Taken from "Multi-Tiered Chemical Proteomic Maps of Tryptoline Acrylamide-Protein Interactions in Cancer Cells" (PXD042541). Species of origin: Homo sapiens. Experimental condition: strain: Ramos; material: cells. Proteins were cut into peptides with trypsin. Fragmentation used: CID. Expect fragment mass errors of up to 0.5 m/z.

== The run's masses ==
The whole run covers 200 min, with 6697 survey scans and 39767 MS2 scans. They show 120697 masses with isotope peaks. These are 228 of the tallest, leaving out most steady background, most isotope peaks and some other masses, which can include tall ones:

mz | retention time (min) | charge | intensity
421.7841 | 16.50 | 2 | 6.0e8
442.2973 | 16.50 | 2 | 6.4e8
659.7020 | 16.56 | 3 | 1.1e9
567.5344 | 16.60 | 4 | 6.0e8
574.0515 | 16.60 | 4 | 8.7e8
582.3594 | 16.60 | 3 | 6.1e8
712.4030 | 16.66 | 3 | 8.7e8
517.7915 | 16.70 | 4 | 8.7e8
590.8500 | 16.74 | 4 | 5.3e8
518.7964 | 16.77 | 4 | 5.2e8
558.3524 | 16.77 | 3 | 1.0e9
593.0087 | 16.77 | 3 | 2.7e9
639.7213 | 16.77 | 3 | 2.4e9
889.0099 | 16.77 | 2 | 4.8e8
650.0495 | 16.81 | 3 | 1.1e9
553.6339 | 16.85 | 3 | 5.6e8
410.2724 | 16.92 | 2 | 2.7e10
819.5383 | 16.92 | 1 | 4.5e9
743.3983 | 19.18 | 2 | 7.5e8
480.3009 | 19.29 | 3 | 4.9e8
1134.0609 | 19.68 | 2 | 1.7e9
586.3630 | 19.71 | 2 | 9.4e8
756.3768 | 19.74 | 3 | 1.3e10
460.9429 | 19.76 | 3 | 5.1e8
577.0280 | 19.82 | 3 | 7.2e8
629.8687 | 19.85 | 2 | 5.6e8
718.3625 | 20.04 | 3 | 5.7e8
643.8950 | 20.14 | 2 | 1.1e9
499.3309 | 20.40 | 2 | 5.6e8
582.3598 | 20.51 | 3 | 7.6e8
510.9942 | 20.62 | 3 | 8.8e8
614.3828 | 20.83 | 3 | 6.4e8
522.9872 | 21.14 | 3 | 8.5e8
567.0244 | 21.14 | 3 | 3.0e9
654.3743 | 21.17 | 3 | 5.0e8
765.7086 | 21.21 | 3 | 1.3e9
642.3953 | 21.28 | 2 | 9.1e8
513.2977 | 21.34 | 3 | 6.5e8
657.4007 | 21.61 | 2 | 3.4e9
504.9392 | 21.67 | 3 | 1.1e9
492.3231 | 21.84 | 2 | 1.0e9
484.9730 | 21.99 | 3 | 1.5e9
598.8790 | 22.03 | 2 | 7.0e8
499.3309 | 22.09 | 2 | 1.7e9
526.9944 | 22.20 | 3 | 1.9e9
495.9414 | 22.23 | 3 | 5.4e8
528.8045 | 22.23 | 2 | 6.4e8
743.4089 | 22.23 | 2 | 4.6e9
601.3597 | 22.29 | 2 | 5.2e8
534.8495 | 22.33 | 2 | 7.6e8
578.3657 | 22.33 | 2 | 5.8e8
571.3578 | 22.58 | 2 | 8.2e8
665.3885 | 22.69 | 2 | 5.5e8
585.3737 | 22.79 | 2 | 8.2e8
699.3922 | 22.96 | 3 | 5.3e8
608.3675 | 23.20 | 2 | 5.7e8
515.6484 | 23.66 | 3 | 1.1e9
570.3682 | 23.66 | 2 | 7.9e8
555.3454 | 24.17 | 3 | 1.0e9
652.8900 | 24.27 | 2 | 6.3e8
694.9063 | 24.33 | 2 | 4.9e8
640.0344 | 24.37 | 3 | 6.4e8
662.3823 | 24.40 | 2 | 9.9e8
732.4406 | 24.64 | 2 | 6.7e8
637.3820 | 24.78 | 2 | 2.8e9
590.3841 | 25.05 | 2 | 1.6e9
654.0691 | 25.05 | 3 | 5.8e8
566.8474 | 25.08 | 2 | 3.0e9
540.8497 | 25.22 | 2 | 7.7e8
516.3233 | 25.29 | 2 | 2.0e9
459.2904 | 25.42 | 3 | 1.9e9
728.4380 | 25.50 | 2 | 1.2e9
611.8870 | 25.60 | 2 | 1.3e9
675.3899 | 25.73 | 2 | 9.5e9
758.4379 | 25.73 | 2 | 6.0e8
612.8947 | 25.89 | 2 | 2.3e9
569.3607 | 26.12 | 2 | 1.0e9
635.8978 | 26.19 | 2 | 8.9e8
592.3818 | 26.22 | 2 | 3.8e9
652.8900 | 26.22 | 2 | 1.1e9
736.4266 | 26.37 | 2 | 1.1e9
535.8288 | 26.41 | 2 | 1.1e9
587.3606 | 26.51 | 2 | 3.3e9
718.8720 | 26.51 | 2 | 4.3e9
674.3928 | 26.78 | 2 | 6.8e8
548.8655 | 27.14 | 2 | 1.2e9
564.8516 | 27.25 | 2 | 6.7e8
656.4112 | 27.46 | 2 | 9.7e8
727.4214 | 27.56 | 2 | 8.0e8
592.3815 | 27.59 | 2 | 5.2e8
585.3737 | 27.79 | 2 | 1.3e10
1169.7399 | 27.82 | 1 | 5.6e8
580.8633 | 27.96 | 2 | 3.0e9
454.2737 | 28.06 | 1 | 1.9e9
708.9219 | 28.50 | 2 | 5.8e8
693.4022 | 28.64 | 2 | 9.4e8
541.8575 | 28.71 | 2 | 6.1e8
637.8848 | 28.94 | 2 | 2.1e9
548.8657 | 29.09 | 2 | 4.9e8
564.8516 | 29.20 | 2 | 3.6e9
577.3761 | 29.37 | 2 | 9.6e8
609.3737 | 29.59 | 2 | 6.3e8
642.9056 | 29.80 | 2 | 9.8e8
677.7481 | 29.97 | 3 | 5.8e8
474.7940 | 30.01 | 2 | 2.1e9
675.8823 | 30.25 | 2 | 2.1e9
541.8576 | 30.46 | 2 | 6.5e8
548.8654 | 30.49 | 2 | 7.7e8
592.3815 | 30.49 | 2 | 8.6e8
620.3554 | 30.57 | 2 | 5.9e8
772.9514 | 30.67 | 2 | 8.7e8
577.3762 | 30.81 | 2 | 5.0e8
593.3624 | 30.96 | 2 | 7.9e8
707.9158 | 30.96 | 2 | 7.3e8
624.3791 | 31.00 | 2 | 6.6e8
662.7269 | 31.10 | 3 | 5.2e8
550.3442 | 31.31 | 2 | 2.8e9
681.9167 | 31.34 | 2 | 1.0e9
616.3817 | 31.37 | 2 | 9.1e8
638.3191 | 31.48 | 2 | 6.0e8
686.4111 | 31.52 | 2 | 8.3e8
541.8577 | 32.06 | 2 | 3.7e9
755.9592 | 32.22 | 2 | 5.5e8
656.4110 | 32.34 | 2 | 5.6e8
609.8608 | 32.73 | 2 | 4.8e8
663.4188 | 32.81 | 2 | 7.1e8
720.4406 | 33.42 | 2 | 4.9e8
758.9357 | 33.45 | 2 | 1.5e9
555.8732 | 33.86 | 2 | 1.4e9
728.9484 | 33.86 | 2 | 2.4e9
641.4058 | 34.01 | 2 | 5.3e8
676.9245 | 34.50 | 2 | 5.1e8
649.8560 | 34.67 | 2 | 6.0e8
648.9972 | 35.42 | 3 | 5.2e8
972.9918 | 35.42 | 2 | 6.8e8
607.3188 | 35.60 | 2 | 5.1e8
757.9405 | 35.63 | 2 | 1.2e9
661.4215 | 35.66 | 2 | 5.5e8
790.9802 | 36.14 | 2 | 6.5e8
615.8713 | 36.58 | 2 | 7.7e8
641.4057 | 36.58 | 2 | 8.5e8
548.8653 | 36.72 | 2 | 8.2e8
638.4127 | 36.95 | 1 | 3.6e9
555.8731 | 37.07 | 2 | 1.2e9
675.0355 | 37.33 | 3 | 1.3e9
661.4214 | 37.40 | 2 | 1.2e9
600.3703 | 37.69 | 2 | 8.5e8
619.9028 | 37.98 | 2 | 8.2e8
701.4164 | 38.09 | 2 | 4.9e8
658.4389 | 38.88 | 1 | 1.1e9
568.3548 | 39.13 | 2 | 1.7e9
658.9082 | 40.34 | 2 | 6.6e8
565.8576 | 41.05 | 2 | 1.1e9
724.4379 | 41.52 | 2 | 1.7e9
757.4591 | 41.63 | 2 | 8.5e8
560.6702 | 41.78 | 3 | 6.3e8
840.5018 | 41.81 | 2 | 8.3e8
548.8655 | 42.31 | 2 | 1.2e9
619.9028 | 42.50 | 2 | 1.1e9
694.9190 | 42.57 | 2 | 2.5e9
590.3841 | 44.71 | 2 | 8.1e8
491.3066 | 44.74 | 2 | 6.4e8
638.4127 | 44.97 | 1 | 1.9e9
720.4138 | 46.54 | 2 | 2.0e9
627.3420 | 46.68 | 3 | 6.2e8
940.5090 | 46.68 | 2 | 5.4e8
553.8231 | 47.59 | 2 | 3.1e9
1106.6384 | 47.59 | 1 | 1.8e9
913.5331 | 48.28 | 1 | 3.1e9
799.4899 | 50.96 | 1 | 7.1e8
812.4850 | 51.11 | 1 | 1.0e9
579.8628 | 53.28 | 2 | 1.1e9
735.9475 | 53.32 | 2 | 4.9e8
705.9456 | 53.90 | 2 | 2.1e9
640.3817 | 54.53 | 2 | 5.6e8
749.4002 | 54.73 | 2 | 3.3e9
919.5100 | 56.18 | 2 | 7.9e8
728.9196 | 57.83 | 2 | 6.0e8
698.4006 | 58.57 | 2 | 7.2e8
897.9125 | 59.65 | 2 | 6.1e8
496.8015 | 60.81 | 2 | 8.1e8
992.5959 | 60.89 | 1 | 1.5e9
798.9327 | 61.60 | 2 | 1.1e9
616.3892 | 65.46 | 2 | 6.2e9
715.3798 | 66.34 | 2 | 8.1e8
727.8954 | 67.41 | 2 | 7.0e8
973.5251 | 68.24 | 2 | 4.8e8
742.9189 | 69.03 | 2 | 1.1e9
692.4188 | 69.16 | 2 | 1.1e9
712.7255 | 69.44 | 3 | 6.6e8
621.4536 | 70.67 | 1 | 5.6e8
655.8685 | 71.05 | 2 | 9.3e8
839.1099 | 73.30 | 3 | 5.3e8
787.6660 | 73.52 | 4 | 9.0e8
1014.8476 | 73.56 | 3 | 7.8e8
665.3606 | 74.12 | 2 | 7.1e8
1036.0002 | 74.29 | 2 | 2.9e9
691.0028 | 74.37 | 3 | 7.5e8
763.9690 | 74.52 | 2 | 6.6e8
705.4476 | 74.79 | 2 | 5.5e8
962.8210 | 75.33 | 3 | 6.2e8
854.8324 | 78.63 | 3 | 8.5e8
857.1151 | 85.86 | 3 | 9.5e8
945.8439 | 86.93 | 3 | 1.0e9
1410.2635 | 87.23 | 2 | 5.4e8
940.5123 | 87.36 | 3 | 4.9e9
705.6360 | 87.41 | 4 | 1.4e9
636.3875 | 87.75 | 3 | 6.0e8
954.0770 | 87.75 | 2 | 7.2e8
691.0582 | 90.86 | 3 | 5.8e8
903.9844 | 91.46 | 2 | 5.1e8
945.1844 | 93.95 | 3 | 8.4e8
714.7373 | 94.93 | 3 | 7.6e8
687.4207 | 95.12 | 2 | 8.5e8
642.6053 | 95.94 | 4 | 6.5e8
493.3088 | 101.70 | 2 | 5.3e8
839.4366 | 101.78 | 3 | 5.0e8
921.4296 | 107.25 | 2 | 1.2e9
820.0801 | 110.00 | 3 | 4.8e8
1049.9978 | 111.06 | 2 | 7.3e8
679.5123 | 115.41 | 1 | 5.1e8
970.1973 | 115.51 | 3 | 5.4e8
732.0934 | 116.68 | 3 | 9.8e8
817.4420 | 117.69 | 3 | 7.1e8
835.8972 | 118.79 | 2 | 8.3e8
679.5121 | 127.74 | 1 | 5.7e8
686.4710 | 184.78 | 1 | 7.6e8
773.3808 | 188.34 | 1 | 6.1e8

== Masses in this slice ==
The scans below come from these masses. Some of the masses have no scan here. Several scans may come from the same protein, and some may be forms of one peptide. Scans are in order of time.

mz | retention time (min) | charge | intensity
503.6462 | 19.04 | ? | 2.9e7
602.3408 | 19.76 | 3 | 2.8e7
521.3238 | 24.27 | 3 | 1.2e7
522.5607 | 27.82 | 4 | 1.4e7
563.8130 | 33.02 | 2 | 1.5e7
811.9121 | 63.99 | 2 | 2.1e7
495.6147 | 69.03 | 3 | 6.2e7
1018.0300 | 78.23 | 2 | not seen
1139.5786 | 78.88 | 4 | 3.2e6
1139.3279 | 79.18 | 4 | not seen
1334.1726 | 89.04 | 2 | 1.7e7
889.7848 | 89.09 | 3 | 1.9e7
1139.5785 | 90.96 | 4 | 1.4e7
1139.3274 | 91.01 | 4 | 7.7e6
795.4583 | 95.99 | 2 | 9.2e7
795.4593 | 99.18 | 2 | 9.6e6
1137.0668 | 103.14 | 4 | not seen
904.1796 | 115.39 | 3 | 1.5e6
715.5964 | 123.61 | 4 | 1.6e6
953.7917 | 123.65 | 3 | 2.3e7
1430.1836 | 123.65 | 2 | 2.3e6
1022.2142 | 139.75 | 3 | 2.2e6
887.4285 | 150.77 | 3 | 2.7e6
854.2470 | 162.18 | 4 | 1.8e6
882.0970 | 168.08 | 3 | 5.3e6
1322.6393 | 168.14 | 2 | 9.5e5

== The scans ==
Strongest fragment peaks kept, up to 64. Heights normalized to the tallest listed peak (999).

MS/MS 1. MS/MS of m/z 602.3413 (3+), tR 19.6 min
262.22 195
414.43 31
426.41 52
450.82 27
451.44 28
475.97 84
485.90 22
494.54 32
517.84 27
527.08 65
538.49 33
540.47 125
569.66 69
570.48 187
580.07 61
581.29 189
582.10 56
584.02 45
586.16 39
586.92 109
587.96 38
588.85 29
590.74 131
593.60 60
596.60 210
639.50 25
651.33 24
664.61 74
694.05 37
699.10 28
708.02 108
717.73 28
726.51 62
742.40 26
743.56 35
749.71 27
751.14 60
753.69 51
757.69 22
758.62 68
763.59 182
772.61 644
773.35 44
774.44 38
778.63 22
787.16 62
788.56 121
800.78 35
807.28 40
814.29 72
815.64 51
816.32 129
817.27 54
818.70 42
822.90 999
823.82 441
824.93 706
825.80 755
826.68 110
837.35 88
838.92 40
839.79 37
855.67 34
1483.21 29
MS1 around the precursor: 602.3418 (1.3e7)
Candidate: (tmtpro)-NK(tmtpro)VETFSESR (99%)
Source protein: Centromere protein K (CENPK, Q9BS16)
Explained peaks:
  262.22 y2
  726.51 y6
  694.05 y9++
  426.41 b2++
  475.97 b3++
  540.47 b4++
  590.74 b5++
  664.61 b6++
  708.02 b7++
  772.61 b8++
  816.32 b9++
  837.35 y7-H2O
  763.59 b8-H2O++
  596.60 p-H2O+++

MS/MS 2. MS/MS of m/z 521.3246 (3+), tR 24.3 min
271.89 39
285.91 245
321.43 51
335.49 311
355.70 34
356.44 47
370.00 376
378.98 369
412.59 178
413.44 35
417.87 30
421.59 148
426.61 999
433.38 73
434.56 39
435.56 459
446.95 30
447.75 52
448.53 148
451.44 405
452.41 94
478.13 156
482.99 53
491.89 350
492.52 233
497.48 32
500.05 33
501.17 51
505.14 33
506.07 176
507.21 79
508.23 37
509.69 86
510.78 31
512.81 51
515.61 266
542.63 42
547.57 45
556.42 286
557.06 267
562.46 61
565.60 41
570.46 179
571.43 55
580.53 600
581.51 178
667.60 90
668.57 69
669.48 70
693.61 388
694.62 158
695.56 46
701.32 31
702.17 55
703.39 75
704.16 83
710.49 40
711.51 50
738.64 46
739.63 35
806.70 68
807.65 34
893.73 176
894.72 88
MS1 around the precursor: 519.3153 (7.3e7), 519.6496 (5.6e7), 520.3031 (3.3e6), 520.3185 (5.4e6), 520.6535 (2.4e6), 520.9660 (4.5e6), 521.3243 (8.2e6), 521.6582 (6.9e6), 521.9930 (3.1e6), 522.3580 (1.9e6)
Candidate: (tmtpro)-QHVSIIEK(tmtpro) (99%)
Source protein: Lanosterol 14-alpha demethylase (CYP51A1, Q16850)
Explained peaks:
  451.44 y1
  580.53 y2
  693.61 y3
  806.70 y4
  893.73 y5
  565.60 y7++
  433.38 b1
  570.46 b2
  285.91 b2++
  669.48 b3
  335.49 b3++
  378.98 b4++
  435.56 b5++
  491.89 b6++
  556.42 b7++
  562.46 y2-H2O
  370.00 b4-H2O++
  426.61 b5-H2O++
  515.61 p-H2O+++
  452.41 y1 M+1
  571.43 b2 M+1
  581.51 y2 M+1
  694.62 y3 M+1
  807.65 y4 M+1
  894.72 y5 M+1

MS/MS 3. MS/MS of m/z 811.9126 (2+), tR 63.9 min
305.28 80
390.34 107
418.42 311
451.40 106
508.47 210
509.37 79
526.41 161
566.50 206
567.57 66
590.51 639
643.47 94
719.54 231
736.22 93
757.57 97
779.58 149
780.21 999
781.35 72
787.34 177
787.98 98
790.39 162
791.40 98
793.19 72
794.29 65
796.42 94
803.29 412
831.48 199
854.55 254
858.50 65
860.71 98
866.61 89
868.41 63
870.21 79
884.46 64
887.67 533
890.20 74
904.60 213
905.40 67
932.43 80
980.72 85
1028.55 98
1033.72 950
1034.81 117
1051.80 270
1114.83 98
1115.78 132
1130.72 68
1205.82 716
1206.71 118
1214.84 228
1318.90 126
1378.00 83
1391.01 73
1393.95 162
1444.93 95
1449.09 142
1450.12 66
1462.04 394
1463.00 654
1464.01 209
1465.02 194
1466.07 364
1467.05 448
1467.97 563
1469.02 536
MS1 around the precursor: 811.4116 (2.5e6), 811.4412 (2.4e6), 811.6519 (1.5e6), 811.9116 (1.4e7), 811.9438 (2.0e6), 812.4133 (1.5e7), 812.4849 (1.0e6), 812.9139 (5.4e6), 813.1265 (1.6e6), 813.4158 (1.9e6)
Candidate: (tmtpro)-IGDEFNAYYAR (99%)
Source protein: Bcl-2-like protein 11 (BCL2L11, O43521)
Explained peaks:
  643.47 y5
  757.57 y6
  904.60 y7
  1033.72 y8
  1205.82 y10
  418.42 b1
  590.51 b3
  719.54 b4
  866.61 b5
  980.72 b6
  1051.80 b7
  1214.84 b8
  1378.00 b9
  1449.09 b10
  1130.72 y9-H2O
  390.34 a1
  803.29 p-H2O++
  905.40 y7 M+1
  1034.81 y8 M+1
  1206.71 y10 M+1
  1450.12 b10 M+1

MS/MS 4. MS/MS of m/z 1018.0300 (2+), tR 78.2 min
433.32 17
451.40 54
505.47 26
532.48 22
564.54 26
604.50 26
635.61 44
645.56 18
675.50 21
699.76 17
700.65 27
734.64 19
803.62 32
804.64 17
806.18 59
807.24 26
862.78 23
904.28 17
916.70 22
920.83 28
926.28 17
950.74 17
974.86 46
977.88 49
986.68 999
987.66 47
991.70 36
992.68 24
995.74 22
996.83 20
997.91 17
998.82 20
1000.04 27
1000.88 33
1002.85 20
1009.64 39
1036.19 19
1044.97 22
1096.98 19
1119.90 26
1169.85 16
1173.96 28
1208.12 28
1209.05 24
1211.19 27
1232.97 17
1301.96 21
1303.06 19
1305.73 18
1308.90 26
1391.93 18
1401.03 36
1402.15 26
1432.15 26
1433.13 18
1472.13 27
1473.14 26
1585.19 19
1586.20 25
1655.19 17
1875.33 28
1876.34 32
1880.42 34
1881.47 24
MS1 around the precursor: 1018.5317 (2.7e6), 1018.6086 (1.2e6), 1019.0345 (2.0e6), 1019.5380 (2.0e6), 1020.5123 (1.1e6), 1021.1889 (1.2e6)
Candidate: (tmtpro)-QVIFSAEQTYELM(ox)R (90%)
Source protein: Nuclear pore complex protein Nup85 (NUP85, Q9BW27)
Explained peaks:
  433.32 b1
  532.48 b2
  1308.90 b9

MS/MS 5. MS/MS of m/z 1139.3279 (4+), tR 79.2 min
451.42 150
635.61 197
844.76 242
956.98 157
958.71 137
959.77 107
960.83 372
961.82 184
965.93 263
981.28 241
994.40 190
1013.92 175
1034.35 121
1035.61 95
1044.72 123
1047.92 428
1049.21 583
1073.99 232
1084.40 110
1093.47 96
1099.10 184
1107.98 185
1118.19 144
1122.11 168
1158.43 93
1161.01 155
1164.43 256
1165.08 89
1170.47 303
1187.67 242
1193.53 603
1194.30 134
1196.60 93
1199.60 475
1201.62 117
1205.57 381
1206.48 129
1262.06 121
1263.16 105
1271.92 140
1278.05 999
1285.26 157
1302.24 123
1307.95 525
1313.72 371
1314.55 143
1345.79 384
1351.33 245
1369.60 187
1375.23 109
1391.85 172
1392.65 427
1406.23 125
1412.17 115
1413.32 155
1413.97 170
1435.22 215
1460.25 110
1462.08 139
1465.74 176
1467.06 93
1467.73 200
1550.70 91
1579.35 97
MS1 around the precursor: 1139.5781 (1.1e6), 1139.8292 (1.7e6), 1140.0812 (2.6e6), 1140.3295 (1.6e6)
Candidate: (tmtpro)-C(cam)SDAAGYPHATHDLEGPPLDAYSIQGQHTISPLDLAK(tmtpro) (90%)
Source protein: Poly(rC)-binding protein 1 (PCBP1, Q15365)
Explained peaks:
  451.42 y1
  635.61 y3
  960.83 y6
  1047.92 y7
  1161.01 y8
  1262.06 y9
  1073.99 y17++
  1187.67 y19++
  844.76 b13++
  965.93 b15++
  994.40 b16++
  1413.32 b24-H2O++
  956.98 y24+++ or y15++
  961.82 y6 M+1
  1263.16 y9 M+1

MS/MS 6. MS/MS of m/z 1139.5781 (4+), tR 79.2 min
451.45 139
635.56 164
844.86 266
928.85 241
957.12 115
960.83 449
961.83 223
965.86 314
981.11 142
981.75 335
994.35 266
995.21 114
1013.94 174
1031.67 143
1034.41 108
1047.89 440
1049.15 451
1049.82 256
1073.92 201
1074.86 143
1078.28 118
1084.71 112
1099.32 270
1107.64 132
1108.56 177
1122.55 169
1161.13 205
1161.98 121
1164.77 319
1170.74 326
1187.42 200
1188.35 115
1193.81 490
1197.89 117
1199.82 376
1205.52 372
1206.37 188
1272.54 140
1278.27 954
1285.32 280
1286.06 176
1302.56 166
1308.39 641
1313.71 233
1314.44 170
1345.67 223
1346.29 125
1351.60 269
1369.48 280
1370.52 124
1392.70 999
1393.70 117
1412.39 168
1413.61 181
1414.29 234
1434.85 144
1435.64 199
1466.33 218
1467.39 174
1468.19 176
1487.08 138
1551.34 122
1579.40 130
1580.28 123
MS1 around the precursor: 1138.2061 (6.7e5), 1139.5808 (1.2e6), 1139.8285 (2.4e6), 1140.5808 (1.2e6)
Candidate: (tmtpro)-C(cam)SDAAGYPHATHDLEGPPLDAYSIQGQHTISPLDLAK(tmtpro) picked at isotope +1 (30%); alternatively (tmtpro)-C(cam)SDAAGYPHATHDLEGPPLDAYSIQGQ(deam)HTISPLDLAK(tmtpro) (20%); alternatively (tmtpro)-C(cam)SDAAGYPHATHDLEGPPLDAYSIQ(deam)GQHTISPLDLAK(tmtpro) (20%)
Source protein: Poly(rC)-binding protein 1 (PCBP1, Q15365), if the peptide is right
Explained peaks (first sequence):
  451.45 y1
  635.56 y3
  960.83 y6
  1047.89 y7
  1435.64 b11
  965.86 b15++
  1205.52 b20++
  1108.56 b8-H2O
  961.83 y6 M+1

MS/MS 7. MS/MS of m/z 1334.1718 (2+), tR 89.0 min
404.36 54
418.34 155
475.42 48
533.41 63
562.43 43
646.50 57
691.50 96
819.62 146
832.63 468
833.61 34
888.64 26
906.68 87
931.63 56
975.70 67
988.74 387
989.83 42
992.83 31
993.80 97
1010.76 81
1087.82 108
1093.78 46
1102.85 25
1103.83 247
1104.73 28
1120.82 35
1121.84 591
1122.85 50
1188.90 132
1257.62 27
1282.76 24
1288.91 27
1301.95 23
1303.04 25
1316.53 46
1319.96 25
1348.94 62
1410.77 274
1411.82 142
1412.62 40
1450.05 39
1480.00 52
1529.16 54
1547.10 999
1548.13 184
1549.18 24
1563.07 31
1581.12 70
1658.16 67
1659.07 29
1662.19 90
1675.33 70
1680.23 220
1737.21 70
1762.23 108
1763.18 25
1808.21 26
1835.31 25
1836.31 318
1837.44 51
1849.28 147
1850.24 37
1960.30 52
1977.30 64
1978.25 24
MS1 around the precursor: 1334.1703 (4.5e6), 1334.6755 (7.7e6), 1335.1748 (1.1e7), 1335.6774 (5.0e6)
Candidate: (tmtpro)-VASEQSSQPTC(cam)TVGVWIDVGSR (99%)
Source protein: Cytochrome b-c1 complex subunit 1, mitochondrial (UQCRC1, P31930)
Explained peaks:
  418.34 y4
  533.41 y5
  646.50 y6
  832.63 y7
  931.63 y8
  988.74 y9
  1087.82 y10
  1188.90 y11
  1348.94 y12
  1450.05 y13
  1547.10 y14
  1762.23 y16
  1849.28 y17
  1977.30 y18
  404.36 b1
  475.42 b2
  562.43 b3
  691.50 b4
  819.62 b5
  906.68 b6
  993.80 b7
  1121.84 b8
  1319.96 b10
  1480.00 b11
  1581.12 b12
  1680.23 b13
  1737.21 b14
  1836.31 b15
  1529.16 y14-H2O
  1658.16 y15-NH3
  1960.30 y18-NH3
  888.64 b6-H2O
  975.70 b7-H2O
  1103.83 b8-H2O
  1301.95 b10-H2O
  1303.04 b10-NH3
  1563.07 b12-H2O
  1662.19 b13-H2O
  1093.78 a8
  1808.21 a15
  833.61 y7 M+1
  989.83 y9 M+1
  1122.85 b8 M+1
  1548.13 y14 M+1
  1659.07 y15-NH3 M+1
  1763.18 y16 M+1
  1837.44 b15 M+1
  1850.24 y17 M+1
  1978.25 y18 M+1

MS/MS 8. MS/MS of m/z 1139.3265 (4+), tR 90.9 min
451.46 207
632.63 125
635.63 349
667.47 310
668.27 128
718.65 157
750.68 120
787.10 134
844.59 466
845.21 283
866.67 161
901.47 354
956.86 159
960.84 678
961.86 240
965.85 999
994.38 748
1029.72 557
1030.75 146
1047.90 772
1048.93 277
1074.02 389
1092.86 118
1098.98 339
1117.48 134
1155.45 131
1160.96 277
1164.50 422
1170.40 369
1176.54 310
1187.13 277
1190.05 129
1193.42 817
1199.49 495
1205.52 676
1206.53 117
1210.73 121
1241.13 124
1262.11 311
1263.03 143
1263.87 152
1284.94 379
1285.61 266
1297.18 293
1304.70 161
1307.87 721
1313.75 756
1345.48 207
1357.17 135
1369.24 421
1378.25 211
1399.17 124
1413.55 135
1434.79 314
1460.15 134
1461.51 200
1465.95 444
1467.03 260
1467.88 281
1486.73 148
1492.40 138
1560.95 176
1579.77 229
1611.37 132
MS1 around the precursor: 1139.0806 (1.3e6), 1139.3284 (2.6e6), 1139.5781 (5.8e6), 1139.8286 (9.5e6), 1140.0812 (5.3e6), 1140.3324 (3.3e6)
Same precursor as scan 5, but 12 min later. The peaks in common include scan 5's b16++, y1, y3, y6, y7, y8, y9 and y17++.
Candidate: (tmtpro)-C(cam)SDAAGYPHATHDLEGPPLDAYSIQGQHTISPLDLAK(tmtpro) (99%)
Source protein: Poly(rC)-binding protein 1 (PCBP1, Q15365)
Explained peaks:
  451.46 y1
  635.63 y3
  750.68 y4
  960.84 y6
  1047.90 y7
  1160.96 y8
  1262.11 y9
  1399.17 y10
  1074.02 y17++
  1284.94 y21++
  667.47 b3
  866.67 b6
  1029.72 b7
  1263.87 b9
  632.63 b9++
  718.65 b11++
  787.10 b12++
  844.59 b13++
  965.85 b15++
  994.38 b16++
  1205.52 b20++
  1098.98 b28+++
  1345.48 b35+++
  1413.55 b24-H2O++
  668.27 b3 M+1
  961.86 y6 M+1
  1030.75 b7 M+1
  1048.93 y7 M+1
  1263.03 y9 M+1

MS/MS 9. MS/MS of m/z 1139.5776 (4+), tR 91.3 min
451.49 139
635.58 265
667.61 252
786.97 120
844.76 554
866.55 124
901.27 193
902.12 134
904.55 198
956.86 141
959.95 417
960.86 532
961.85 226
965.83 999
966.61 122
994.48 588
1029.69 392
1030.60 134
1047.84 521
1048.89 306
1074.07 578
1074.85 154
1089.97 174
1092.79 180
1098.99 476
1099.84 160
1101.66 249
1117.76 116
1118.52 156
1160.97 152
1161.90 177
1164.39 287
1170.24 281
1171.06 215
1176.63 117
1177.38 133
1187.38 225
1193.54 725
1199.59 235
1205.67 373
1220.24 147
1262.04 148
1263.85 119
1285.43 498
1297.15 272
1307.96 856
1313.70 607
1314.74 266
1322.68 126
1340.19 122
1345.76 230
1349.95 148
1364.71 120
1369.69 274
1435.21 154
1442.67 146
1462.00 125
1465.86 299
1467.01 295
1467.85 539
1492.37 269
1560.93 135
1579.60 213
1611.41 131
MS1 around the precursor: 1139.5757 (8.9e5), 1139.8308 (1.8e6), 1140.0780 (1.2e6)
Candidate: no confident match

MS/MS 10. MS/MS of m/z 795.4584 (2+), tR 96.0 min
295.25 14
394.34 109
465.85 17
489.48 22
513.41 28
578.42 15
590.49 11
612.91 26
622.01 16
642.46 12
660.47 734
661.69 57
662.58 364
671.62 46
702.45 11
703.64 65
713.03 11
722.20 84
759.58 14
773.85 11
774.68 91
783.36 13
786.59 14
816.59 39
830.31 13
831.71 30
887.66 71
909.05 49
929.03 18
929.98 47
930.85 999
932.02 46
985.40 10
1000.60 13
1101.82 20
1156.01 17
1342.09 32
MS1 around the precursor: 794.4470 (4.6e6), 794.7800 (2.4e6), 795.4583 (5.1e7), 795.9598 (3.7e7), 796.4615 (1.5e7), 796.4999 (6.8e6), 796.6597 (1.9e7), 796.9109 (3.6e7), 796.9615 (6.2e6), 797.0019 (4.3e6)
Candidate: (tmtpro)-AITIAGVPQSVTE (99%)
Source protein: Poly(rC)-binding protein 1 (PCBP1, Q15365)
Explained peaks:
  660.47 y6
  816.59 y8
  887.66 y9
  489.48 b2
  703.64 b4
  774.68 b5
  831.71 b6
  930.85 b7
  1342.09 b11
  642.46 y6-H2O
  932.02 b7 M+1

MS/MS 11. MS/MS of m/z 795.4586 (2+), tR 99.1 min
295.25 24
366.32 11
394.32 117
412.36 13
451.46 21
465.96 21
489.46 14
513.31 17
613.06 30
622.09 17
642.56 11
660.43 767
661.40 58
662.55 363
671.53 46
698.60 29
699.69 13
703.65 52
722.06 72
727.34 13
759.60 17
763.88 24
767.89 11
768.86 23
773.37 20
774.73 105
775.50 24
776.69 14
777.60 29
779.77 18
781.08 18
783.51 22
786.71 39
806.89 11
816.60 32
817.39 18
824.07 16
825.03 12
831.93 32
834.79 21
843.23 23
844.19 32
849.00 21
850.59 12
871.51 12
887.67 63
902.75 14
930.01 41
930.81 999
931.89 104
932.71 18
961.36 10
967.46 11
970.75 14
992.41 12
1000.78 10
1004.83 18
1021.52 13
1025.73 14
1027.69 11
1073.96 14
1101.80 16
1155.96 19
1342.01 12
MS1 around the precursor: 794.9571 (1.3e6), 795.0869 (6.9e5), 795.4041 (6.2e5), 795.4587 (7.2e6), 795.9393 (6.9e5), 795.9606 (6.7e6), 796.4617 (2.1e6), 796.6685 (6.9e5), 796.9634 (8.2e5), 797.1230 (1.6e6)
Same precursor as scan 10, but 3 min later. The peaks in common include scan 10's b4, b5, b7, b11, y6, y8 and y9.
Candidate: (tmtpro)-AITIAGVPQSVTE (99%)
Source protein: Poly(rC)-binding protein 1 (PCBP1, Q15365)
Explained peaks:
  660.43 y6
  816.60 y8
  887.67 y9
  703.65 b4
  774.73 b5
  930.81 b7
  1342.01 b11
  786.71 p-H2O++
  661.40 y6 M+1
  931.89 b7 M+1

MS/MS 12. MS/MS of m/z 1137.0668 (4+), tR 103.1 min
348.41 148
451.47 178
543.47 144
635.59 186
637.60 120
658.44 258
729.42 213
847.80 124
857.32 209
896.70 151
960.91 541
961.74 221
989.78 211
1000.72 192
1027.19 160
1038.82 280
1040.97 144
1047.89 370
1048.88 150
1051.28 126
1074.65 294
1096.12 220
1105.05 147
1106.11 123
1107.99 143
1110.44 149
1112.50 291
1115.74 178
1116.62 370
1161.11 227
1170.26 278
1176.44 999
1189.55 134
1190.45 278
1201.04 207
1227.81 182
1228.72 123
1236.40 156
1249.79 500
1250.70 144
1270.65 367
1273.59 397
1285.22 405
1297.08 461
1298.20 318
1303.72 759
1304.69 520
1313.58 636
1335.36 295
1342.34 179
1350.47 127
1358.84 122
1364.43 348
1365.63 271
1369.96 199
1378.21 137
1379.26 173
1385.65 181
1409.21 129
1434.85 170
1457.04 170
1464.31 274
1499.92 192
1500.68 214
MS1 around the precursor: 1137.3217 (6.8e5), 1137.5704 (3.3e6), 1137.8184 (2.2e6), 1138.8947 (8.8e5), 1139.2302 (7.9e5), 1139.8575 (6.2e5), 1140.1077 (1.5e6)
Against scan 8, this peptide measures about 9.04 Da lighter. Shared peaks include that scan's y1, y3, y6, y7 and y8. Shifted by that mass, divided by the ion's charge: that scan's b3 to 658.44, b16++ to 989.78, b20++ to 1201.04, b35+++ to 1342.34.
Candidate: (tmtpro)-C(triox)SDAAGYPHATHDLEGPPLDAYSIQGQHTISPLDLAK(tmtpro) (85%)
Source protein: Poly(rC)-binding protein 1 (PCBP1, Q15365)
Explained peaks:
  451.47 y1
  635.59 y3
  960.91 y6
  1047.89 y7
  1161.11 y8
  1313.58 y22++
  1378.21 y23++
  1040.97 y26+++
  1074.65 y27+++
  1176.44 y30+++
  1249.79 y32+++
  1297.08 y34+++
  1335.36 y35+++
  1364.43 y36+++
  543.47 b2
  658.44 b3
  729.42 b4
  896.70 b14++
  989.78 b16++
  1201.04 b20++
  1342.34 b35+++
  1236.40 b21++ or y20++
  961.74 y6 M+1
  1048.88 y7 M+1

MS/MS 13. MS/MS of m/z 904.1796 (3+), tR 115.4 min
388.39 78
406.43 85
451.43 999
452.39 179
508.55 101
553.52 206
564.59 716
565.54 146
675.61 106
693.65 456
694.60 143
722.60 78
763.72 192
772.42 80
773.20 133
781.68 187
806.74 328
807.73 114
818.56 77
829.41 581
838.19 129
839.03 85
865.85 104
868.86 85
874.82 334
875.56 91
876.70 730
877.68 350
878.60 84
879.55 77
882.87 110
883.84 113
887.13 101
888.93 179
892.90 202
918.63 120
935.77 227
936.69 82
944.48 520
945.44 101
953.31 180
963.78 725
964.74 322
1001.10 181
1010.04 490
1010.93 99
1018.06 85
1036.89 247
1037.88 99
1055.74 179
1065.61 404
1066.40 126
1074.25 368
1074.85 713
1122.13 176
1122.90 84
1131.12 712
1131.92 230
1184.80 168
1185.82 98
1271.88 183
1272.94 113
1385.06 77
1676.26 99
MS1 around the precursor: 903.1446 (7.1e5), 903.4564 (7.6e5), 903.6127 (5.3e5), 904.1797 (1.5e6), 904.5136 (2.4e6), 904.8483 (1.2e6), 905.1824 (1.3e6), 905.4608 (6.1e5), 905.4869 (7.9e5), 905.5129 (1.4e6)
Candidate: (tmtpro)-TM(ox)PILSPGNTQTLTELELK(tmtpro) (99%)
Source protein: Nuclear pore complex protein Nup85 (NUP85, Q9BW27)
Explained peaks:
  451.43 y1
  564.59 y2
  693.65 y3
  806.74 y4
  935.77 y5
  1036.89 y6
  874.82 y13++
  406.43 b1
  553.52 b2
  763.72 b4
  876.70 b5
  963.78 b6
  781.68 b12++
  838.19 b13++
  888.93 b14++
  953.31 b15++
  1010.04 b16++
  1074.25 b17++
  675.61 y3-H2O
  865.85 y13-H2O++
  772.42 b12-H2O++
  829.41 b13-H2O++
  944.48 b15-H2O++
  452.39 y1 M+1
  565.54 y2 M+1
  694.60 y3 M+1
  807.73 y4 M+1
  877.68 b5 M+1
  936.69 y5 M+1
  964.74 b6 M+1
  1037.88 y6 M+1

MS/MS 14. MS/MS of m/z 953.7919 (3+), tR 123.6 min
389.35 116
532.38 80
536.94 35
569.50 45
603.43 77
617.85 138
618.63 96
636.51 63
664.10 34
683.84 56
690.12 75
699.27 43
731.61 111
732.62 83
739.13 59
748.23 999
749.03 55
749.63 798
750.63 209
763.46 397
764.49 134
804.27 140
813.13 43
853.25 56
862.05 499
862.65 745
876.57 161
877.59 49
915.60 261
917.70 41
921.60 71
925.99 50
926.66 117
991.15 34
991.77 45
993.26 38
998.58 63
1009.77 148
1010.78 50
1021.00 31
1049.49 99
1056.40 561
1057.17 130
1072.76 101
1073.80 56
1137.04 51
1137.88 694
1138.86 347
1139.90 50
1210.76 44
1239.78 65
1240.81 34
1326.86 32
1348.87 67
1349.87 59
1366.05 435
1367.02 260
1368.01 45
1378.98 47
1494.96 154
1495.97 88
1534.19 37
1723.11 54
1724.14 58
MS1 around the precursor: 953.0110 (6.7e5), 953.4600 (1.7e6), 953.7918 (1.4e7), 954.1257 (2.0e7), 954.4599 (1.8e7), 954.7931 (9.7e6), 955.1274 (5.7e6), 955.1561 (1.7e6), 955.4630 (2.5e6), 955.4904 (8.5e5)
Candidate: (tmtpro)-VMTIPYQPMPASS(ph)PVIC(cam)AGGQDR (90%); alternatively (tmtpro)-VMTIPYQPMPAS(ph)SPVIC(cam)AGGQDR (10%)
Source protein: Poly(rC)-binding protein 1 (PCBP1, Q15365)
Explained peaks (first sequence):
  532.38 y5
  603.43 y6
  763.46 y7
  876.57 y8
  1072.76 y10
  536.94 y10++
  1239.78 y11
  1326.86 y12
  664.10 y12++
  1494.96 y14
  748.23 y14++
  862.05 y16++
  925.99 y17++
  1056.40 y19++
  636.51 b3
  749.63 b4
  1009.77 b6
  1137.88 b7
  1366.05 b9
  1049.49 b16++
  739.13 y14-H2O++
  813.13 y16-H3PO4++
  853.25 y16-H2O++
  998.58 y18-H2O++
  731.61 b4-H2O
  991.77 b6-H2O
  1348.87 b9-NH3
  750.63 b4 M+1
  764.49 y7 M+1
  877.59 y8 M+1
  1010.78 b6 M+1
  1073.80 y10 M+1
  1138.86 b7 M+1
  1240.81 y11 M+1
  1349.87 b9-NH3 M+1
  1367.02 b9 M+1
  1495.97 y14 M+1

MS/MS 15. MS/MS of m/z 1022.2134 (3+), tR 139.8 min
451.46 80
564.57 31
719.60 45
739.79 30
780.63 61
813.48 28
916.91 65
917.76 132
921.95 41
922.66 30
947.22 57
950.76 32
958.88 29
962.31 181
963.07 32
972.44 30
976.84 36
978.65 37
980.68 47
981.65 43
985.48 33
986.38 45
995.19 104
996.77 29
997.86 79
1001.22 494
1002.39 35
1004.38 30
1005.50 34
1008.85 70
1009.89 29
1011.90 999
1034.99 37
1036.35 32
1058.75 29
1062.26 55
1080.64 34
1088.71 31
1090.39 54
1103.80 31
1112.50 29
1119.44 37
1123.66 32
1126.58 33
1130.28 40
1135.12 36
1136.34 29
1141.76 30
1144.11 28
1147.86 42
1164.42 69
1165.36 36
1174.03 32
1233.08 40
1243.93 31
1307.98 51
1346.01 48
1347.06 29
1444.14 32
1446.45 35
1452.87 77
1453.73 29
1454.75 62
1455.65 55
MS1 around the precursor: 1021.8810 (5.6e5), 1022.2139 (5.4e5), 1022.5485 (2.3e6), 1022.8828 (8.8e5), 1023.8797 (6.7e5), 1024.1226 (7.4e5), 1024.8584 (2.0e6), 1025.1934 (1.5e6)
Candidate: (tmtpro)-WLDEQQQIM(ox)ESLNVLHSELK(tmtpro) (99%)
Source protein: Centromere protein K (CENPK, Q9BS16)
Explained peaks:
  451.46 y1
  564.57 y2
  780.63 y4
  917.76 y5
  1243.93 y8
  1444.14 y10
  719.60 b3
  1346.01 b8
  1307.98 b19++
  1347.06 b8 M+1

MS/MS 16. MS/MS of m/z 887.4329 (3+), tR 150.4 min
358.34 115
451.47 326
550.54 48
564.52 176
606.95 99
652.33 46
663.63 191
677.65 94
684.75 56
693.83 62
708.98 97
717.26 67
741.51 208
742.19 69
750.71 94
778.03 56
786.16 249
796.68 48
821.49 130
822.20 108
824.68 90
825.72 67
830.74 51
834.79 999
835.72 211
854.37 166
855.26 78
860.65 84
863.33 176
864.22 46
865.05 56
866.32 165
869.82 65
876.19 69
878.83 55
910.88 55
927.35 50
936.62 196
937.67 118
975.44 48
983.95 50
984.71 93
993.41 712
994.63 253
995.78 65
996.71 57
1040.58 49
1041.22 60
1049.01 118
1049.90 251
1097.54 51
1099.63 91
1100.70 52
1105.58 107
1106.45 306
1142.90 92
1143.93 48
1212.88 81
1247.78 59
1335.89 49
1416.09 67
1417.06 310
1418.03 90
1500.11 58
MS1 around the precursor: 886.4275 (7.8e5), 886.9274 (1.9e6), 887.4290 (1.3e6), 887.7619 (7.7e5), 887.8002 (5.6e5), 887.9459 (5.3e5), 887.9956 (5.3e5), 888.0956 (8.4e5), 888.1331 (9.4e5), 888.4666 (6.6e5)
Candidate: (tmtpro)-GC(cam)FSDLDLIDNLGPAM(ox)MLSDR (50%); alternatively (tmtpro)-GC(cam)FSDLDLIDNLGPAMM(ox)LSDR (40%)
Source protein: Nuclear pore complex protein Nup85 (NUP85, Q9BW27)
Explained peaks (first sequence):
  936.62 y8
  993.41 y9
  1106.45 y10
  1099.63 b7
  606.95 b8++
  778.03 b11++
  834.79 b12++
  863.33 b13++
  1142.90 b18++
  822.20 y7-NH3
  975.44 y9-H2O
  937.67 y8 M+1
  1100.70 b7 M+1

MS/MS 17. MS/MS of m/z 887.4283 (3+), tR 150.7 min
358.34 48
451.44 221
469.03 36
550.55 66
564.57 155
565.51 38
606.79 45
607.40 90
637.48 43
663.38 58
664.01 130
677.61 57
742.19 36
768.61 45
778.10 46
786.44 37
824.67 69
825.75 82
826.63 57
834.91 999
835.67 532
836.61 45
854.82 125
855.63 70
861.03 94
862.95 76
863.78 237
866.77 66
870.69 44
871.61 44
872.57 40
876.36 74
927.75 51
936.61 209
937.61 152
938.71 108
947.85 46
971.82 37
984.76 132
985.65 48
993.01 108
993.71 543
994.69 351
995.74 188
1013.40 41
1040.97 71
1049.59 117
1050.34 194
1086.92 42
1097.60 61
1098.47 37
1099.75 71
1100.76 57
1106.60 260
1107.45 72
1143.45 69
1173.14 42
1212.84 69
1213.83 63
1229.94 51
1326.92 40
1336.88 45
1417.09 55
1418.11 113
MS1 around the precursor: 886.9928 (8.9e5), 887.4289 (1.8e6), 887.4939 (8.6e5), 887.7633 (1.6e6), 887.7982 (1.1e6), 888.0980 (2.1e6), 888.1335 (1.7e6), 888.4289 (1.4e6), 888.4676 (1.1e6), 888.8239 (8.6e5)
Candidate: (tmtpro)-GC(cam)FSDLDLIDNLGPAMM(ox)LSDR (70%); alternatively (tmtpro)-GC(cam)FSDLDLIDNLGPAM(ox)MLSDR (20%)
Source protein: Nuclear pore complex protein Nup85 (NUP85, Q9BW27)
Explained peaks (first sequence):
  637.48 y5
  768.61 y6
  936.61 y8
  469.03 y8++
  993.71 y9
  1106.60 y10
  984.76 b6
  1099.75 b7
  1212.84 b8
  778.10 b11++
  834.91 b12++
  825.75 b12-H2O++
  937.61 y8 M+1
  985.65 b6 M+1
  994.69 y9 M+1
  1100.76 b7 M+1
  1107.45 y10 M+1
  1213.83 b8 M+1

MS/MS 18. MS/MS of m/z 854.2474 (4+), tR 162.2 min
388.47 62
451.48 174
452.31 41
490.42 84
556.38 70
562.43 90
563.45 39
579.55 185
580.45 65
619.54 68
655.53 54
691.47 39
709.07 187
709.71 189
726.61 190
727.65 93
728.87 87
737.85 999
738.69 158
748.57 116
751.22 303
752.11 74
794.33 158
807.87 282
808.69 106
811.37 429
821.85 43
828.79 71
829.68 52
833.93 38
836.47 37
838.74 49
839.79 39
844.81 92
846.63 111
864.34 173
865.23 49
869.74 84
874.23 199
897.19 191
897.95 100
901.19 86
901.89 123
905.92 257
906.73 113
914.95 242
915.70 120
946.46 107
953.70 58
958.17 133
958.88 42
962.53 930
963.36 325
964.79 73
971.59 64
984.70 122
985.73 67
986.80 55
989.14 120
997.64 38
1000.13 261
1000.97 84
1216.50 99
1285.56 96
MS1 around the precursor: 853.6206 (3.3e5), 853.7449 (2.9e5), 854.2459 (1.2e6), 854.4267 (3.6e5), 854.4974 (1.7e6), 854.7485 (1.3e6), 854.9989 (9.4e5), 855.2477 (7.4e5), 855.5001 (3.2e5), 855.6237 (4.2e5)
Candidate: (tmtpro)-TPETIPLTEDVLITLGK(tmtpro)EEFQK(tmtpro) (99%)
Source protein: Centromere protein K (CENPK, Q9BS16)
Explained peaks:
  451.48 y1
  579.55 y2
  726.61 y3
  984.70 y5
  709.07 y6++
  737.85 y7++
  794.33 y8++
  844.81 y9++
  901.19 y10++
  846.63 b5
  751.22 b11++
  807.87 b12++
  864.34 b13++
  914.95 b14++
  562.43 y2-NH3
  838.74 y4-NH3
  905.92 b14-H2O++
  962.53 b15-H2O++
  452.31 y1 M+1
  563.45 y2-NH3 M+1
  580.45 y2 M+1
  727.65 y3 M+1
  985.73 y5 M+1

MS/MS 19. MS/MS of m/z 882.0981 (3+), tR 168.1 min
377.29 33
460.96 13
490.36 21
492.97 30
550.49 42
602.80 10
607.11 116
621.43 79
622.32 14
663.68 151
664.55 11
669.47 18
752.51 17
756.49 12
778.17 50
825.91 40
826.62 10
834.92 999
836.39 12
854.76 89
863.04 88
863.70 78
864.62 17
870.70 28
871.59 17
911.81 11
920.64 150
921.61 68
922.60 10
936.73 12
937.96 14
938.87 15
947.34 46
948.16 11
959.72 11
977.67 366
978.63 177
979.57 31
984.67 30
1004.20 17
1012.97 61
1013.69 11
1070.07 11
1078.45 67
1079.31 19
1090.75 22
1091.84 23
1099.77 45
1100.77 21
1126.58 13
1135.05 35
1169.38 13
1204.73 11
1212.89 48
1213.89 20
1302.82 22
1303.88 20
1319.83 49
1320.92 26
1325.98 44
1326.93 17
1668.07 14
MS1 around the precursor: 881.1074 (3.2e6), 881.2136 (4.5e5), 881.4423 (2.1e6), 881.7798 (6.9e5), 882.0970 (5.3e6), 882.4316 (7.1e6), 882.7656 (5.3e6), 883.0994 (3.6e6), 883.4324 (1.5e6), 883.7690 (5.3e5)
Candidate: (tmtpro)-GC(cam)FSDLDLIDNLGPAMMLSDR (99%)
Source protein: Nuclear pore complex protein Nup85 (NUP85, Q9BW27)
Explained peaks:
  377.29 y3
  490.36 y4
  621.43 y5
  920.64 y8
  977.67 y9
  1090.75 y10
  1204.73 y11
  1319.83 y12
  984.67 b6
  1099.77 b7
  1212.89 b8
  607.11 b8++
  1325.98 b9
  663.68 b9++
  778.17 b11++
  1668.07 b12
  863.04 b13++
  947.34 b15++
  1012.97 b16++
  1078.45 b17++
  1135.05 b18++
  1302.82 y12-NH3
  622.32 y5 M+1
  921.61 y8 M+1
  978.63 y9 M+1
  1100.77 b7 M+1
  1213.89 b8 M+1
  1303.88 y12-NH3 M+1
  1320.92 y12 M+1
  1326.93 b9 M+1

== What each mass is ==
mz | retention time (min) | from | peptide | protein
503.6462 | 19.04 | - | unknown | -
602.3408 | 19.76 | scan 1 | (tmtpro)-NK(tmtpro)VETFSESR | CENPK
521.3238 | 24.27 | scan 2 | (tmtpro)-QHVSIIEK(tmtpro) | CYP51A1
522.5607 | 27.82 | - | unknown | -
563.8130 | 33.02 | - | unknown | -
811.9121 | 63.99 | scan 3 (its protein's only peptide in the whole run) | (tmtpro)-IGDEFNAYYAR | BCL2L11 (rests on one peptide)
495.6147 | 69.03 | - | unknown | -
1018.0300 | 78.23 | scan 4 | (tmtpro)-QVIFSAEQTYELM(ox)R | NUP85
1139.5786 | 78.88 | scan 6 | (tmtpro)-C(cam)SDAAGYPHATHDLEGPPLDAYSIQGQHTISPLDLAK(tmtpro) picked at isotope +1 (only a guess) | PCBP1, if the peptide is right
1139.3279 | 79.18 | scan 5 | (tmtpro)-C(cam)SDAAGYPHATHDLEGPPLDAYSIQGQHTISPLDLAK(tmtpro) | PCBP1
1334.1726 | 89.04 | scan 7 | (tmtpro)-VASEQSSQPTC(cam)TVGVWIDVGSR | UQCRC1
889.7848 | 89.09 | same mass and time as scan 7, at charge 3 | (tmtpro)-VASEQSSQPTC(cam)TVGVWIDVGSR | UQCRC1
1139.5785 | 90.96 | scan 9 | unknown | -
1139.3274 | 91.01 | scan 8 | (tmtpro)-C(cam)SDAAGYPHATHDLEGPPLDAYSIQGQHTISPLDLAK(tmtpro) | PCBP1
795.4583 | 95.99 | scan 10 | (tmtpro)-AITIAGVPQSVTE | PCBP1
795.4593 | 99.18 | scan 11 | (tmtpro)-AITIAGVPQSVTE | PCBP1
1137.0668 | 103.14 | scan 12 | (tmtpro)-C(triox)SDAAGYPHATHDLEGPPLDAYSIQGQHTISPLDLAK(tmtpro) | PCBP1
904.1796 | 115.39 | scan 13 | (tmtpro)-TM(ox)PILSPGNTQTLTELELK(tmtpro) | NUP85
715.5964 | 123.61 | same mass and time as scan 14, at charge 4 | (tmtpro)-VMTIPYQPMPASS(ph)PVIC(cam)AGGQDR (site uncertain) | PCBP1
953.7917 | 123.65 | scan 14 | (tmtpro)-VMTIPYQPMPASS(ph)PVIC(cam)AGGQDR (site uncertain) | PCBP1
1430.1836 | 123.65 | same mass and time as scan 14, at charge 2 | (tmtpro)-VMTIPYQPMPASS(ph)PVIC(cam)AGGQDR (site uncertain) | PCBP1
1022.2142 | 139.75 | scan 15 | (tmtpro)-WLDEQQQIM(ox)ESLNVLHSELK(tmtpro) | CENPK
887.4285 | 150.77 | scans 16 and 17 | (tmtpro)-GC(cam)FSDLDLIDNLGPAMM(ox)LSDR (site uncertain) | NUP85
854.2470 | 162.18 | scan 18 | (tmtpro)-TPETIPLTEDVLITLGK(tmtpro)EEFQK(tmtpro) | CENPK
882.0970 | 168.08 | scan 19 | (tmtpro)-GC(cam)FSDLDLIDNLGPAMMLSDR | NUP85
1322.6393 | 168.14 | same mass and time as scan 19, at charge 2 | (tmtpro)-GC(cam)FSDLDLIDNLGPAMMLSDR | NUP85

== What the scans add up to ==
- Scans 1, 15 and 18: 3 peptides of Centromere protein K (CENPK, Q9BS16). These scans cover residues 78-99 and 128-157 of its 269 residues.
- Scans 4, 13, 16, 17 and 19: 3 peptides of Nuclear pore complex protein Nup85 (NUP85, Q9BW27). These scans cover residues 239-257, 514-534 and 589-602 of its 656 residues.
- Scans 5, 8, 10, 11, 12 and 14: 3 peptides of Poly(rC)-binding protein 1 (PCBP1, Q15365). These scans cover residues 145-157 and 178-237 of its 356 residues. Scan 6 may belong here too.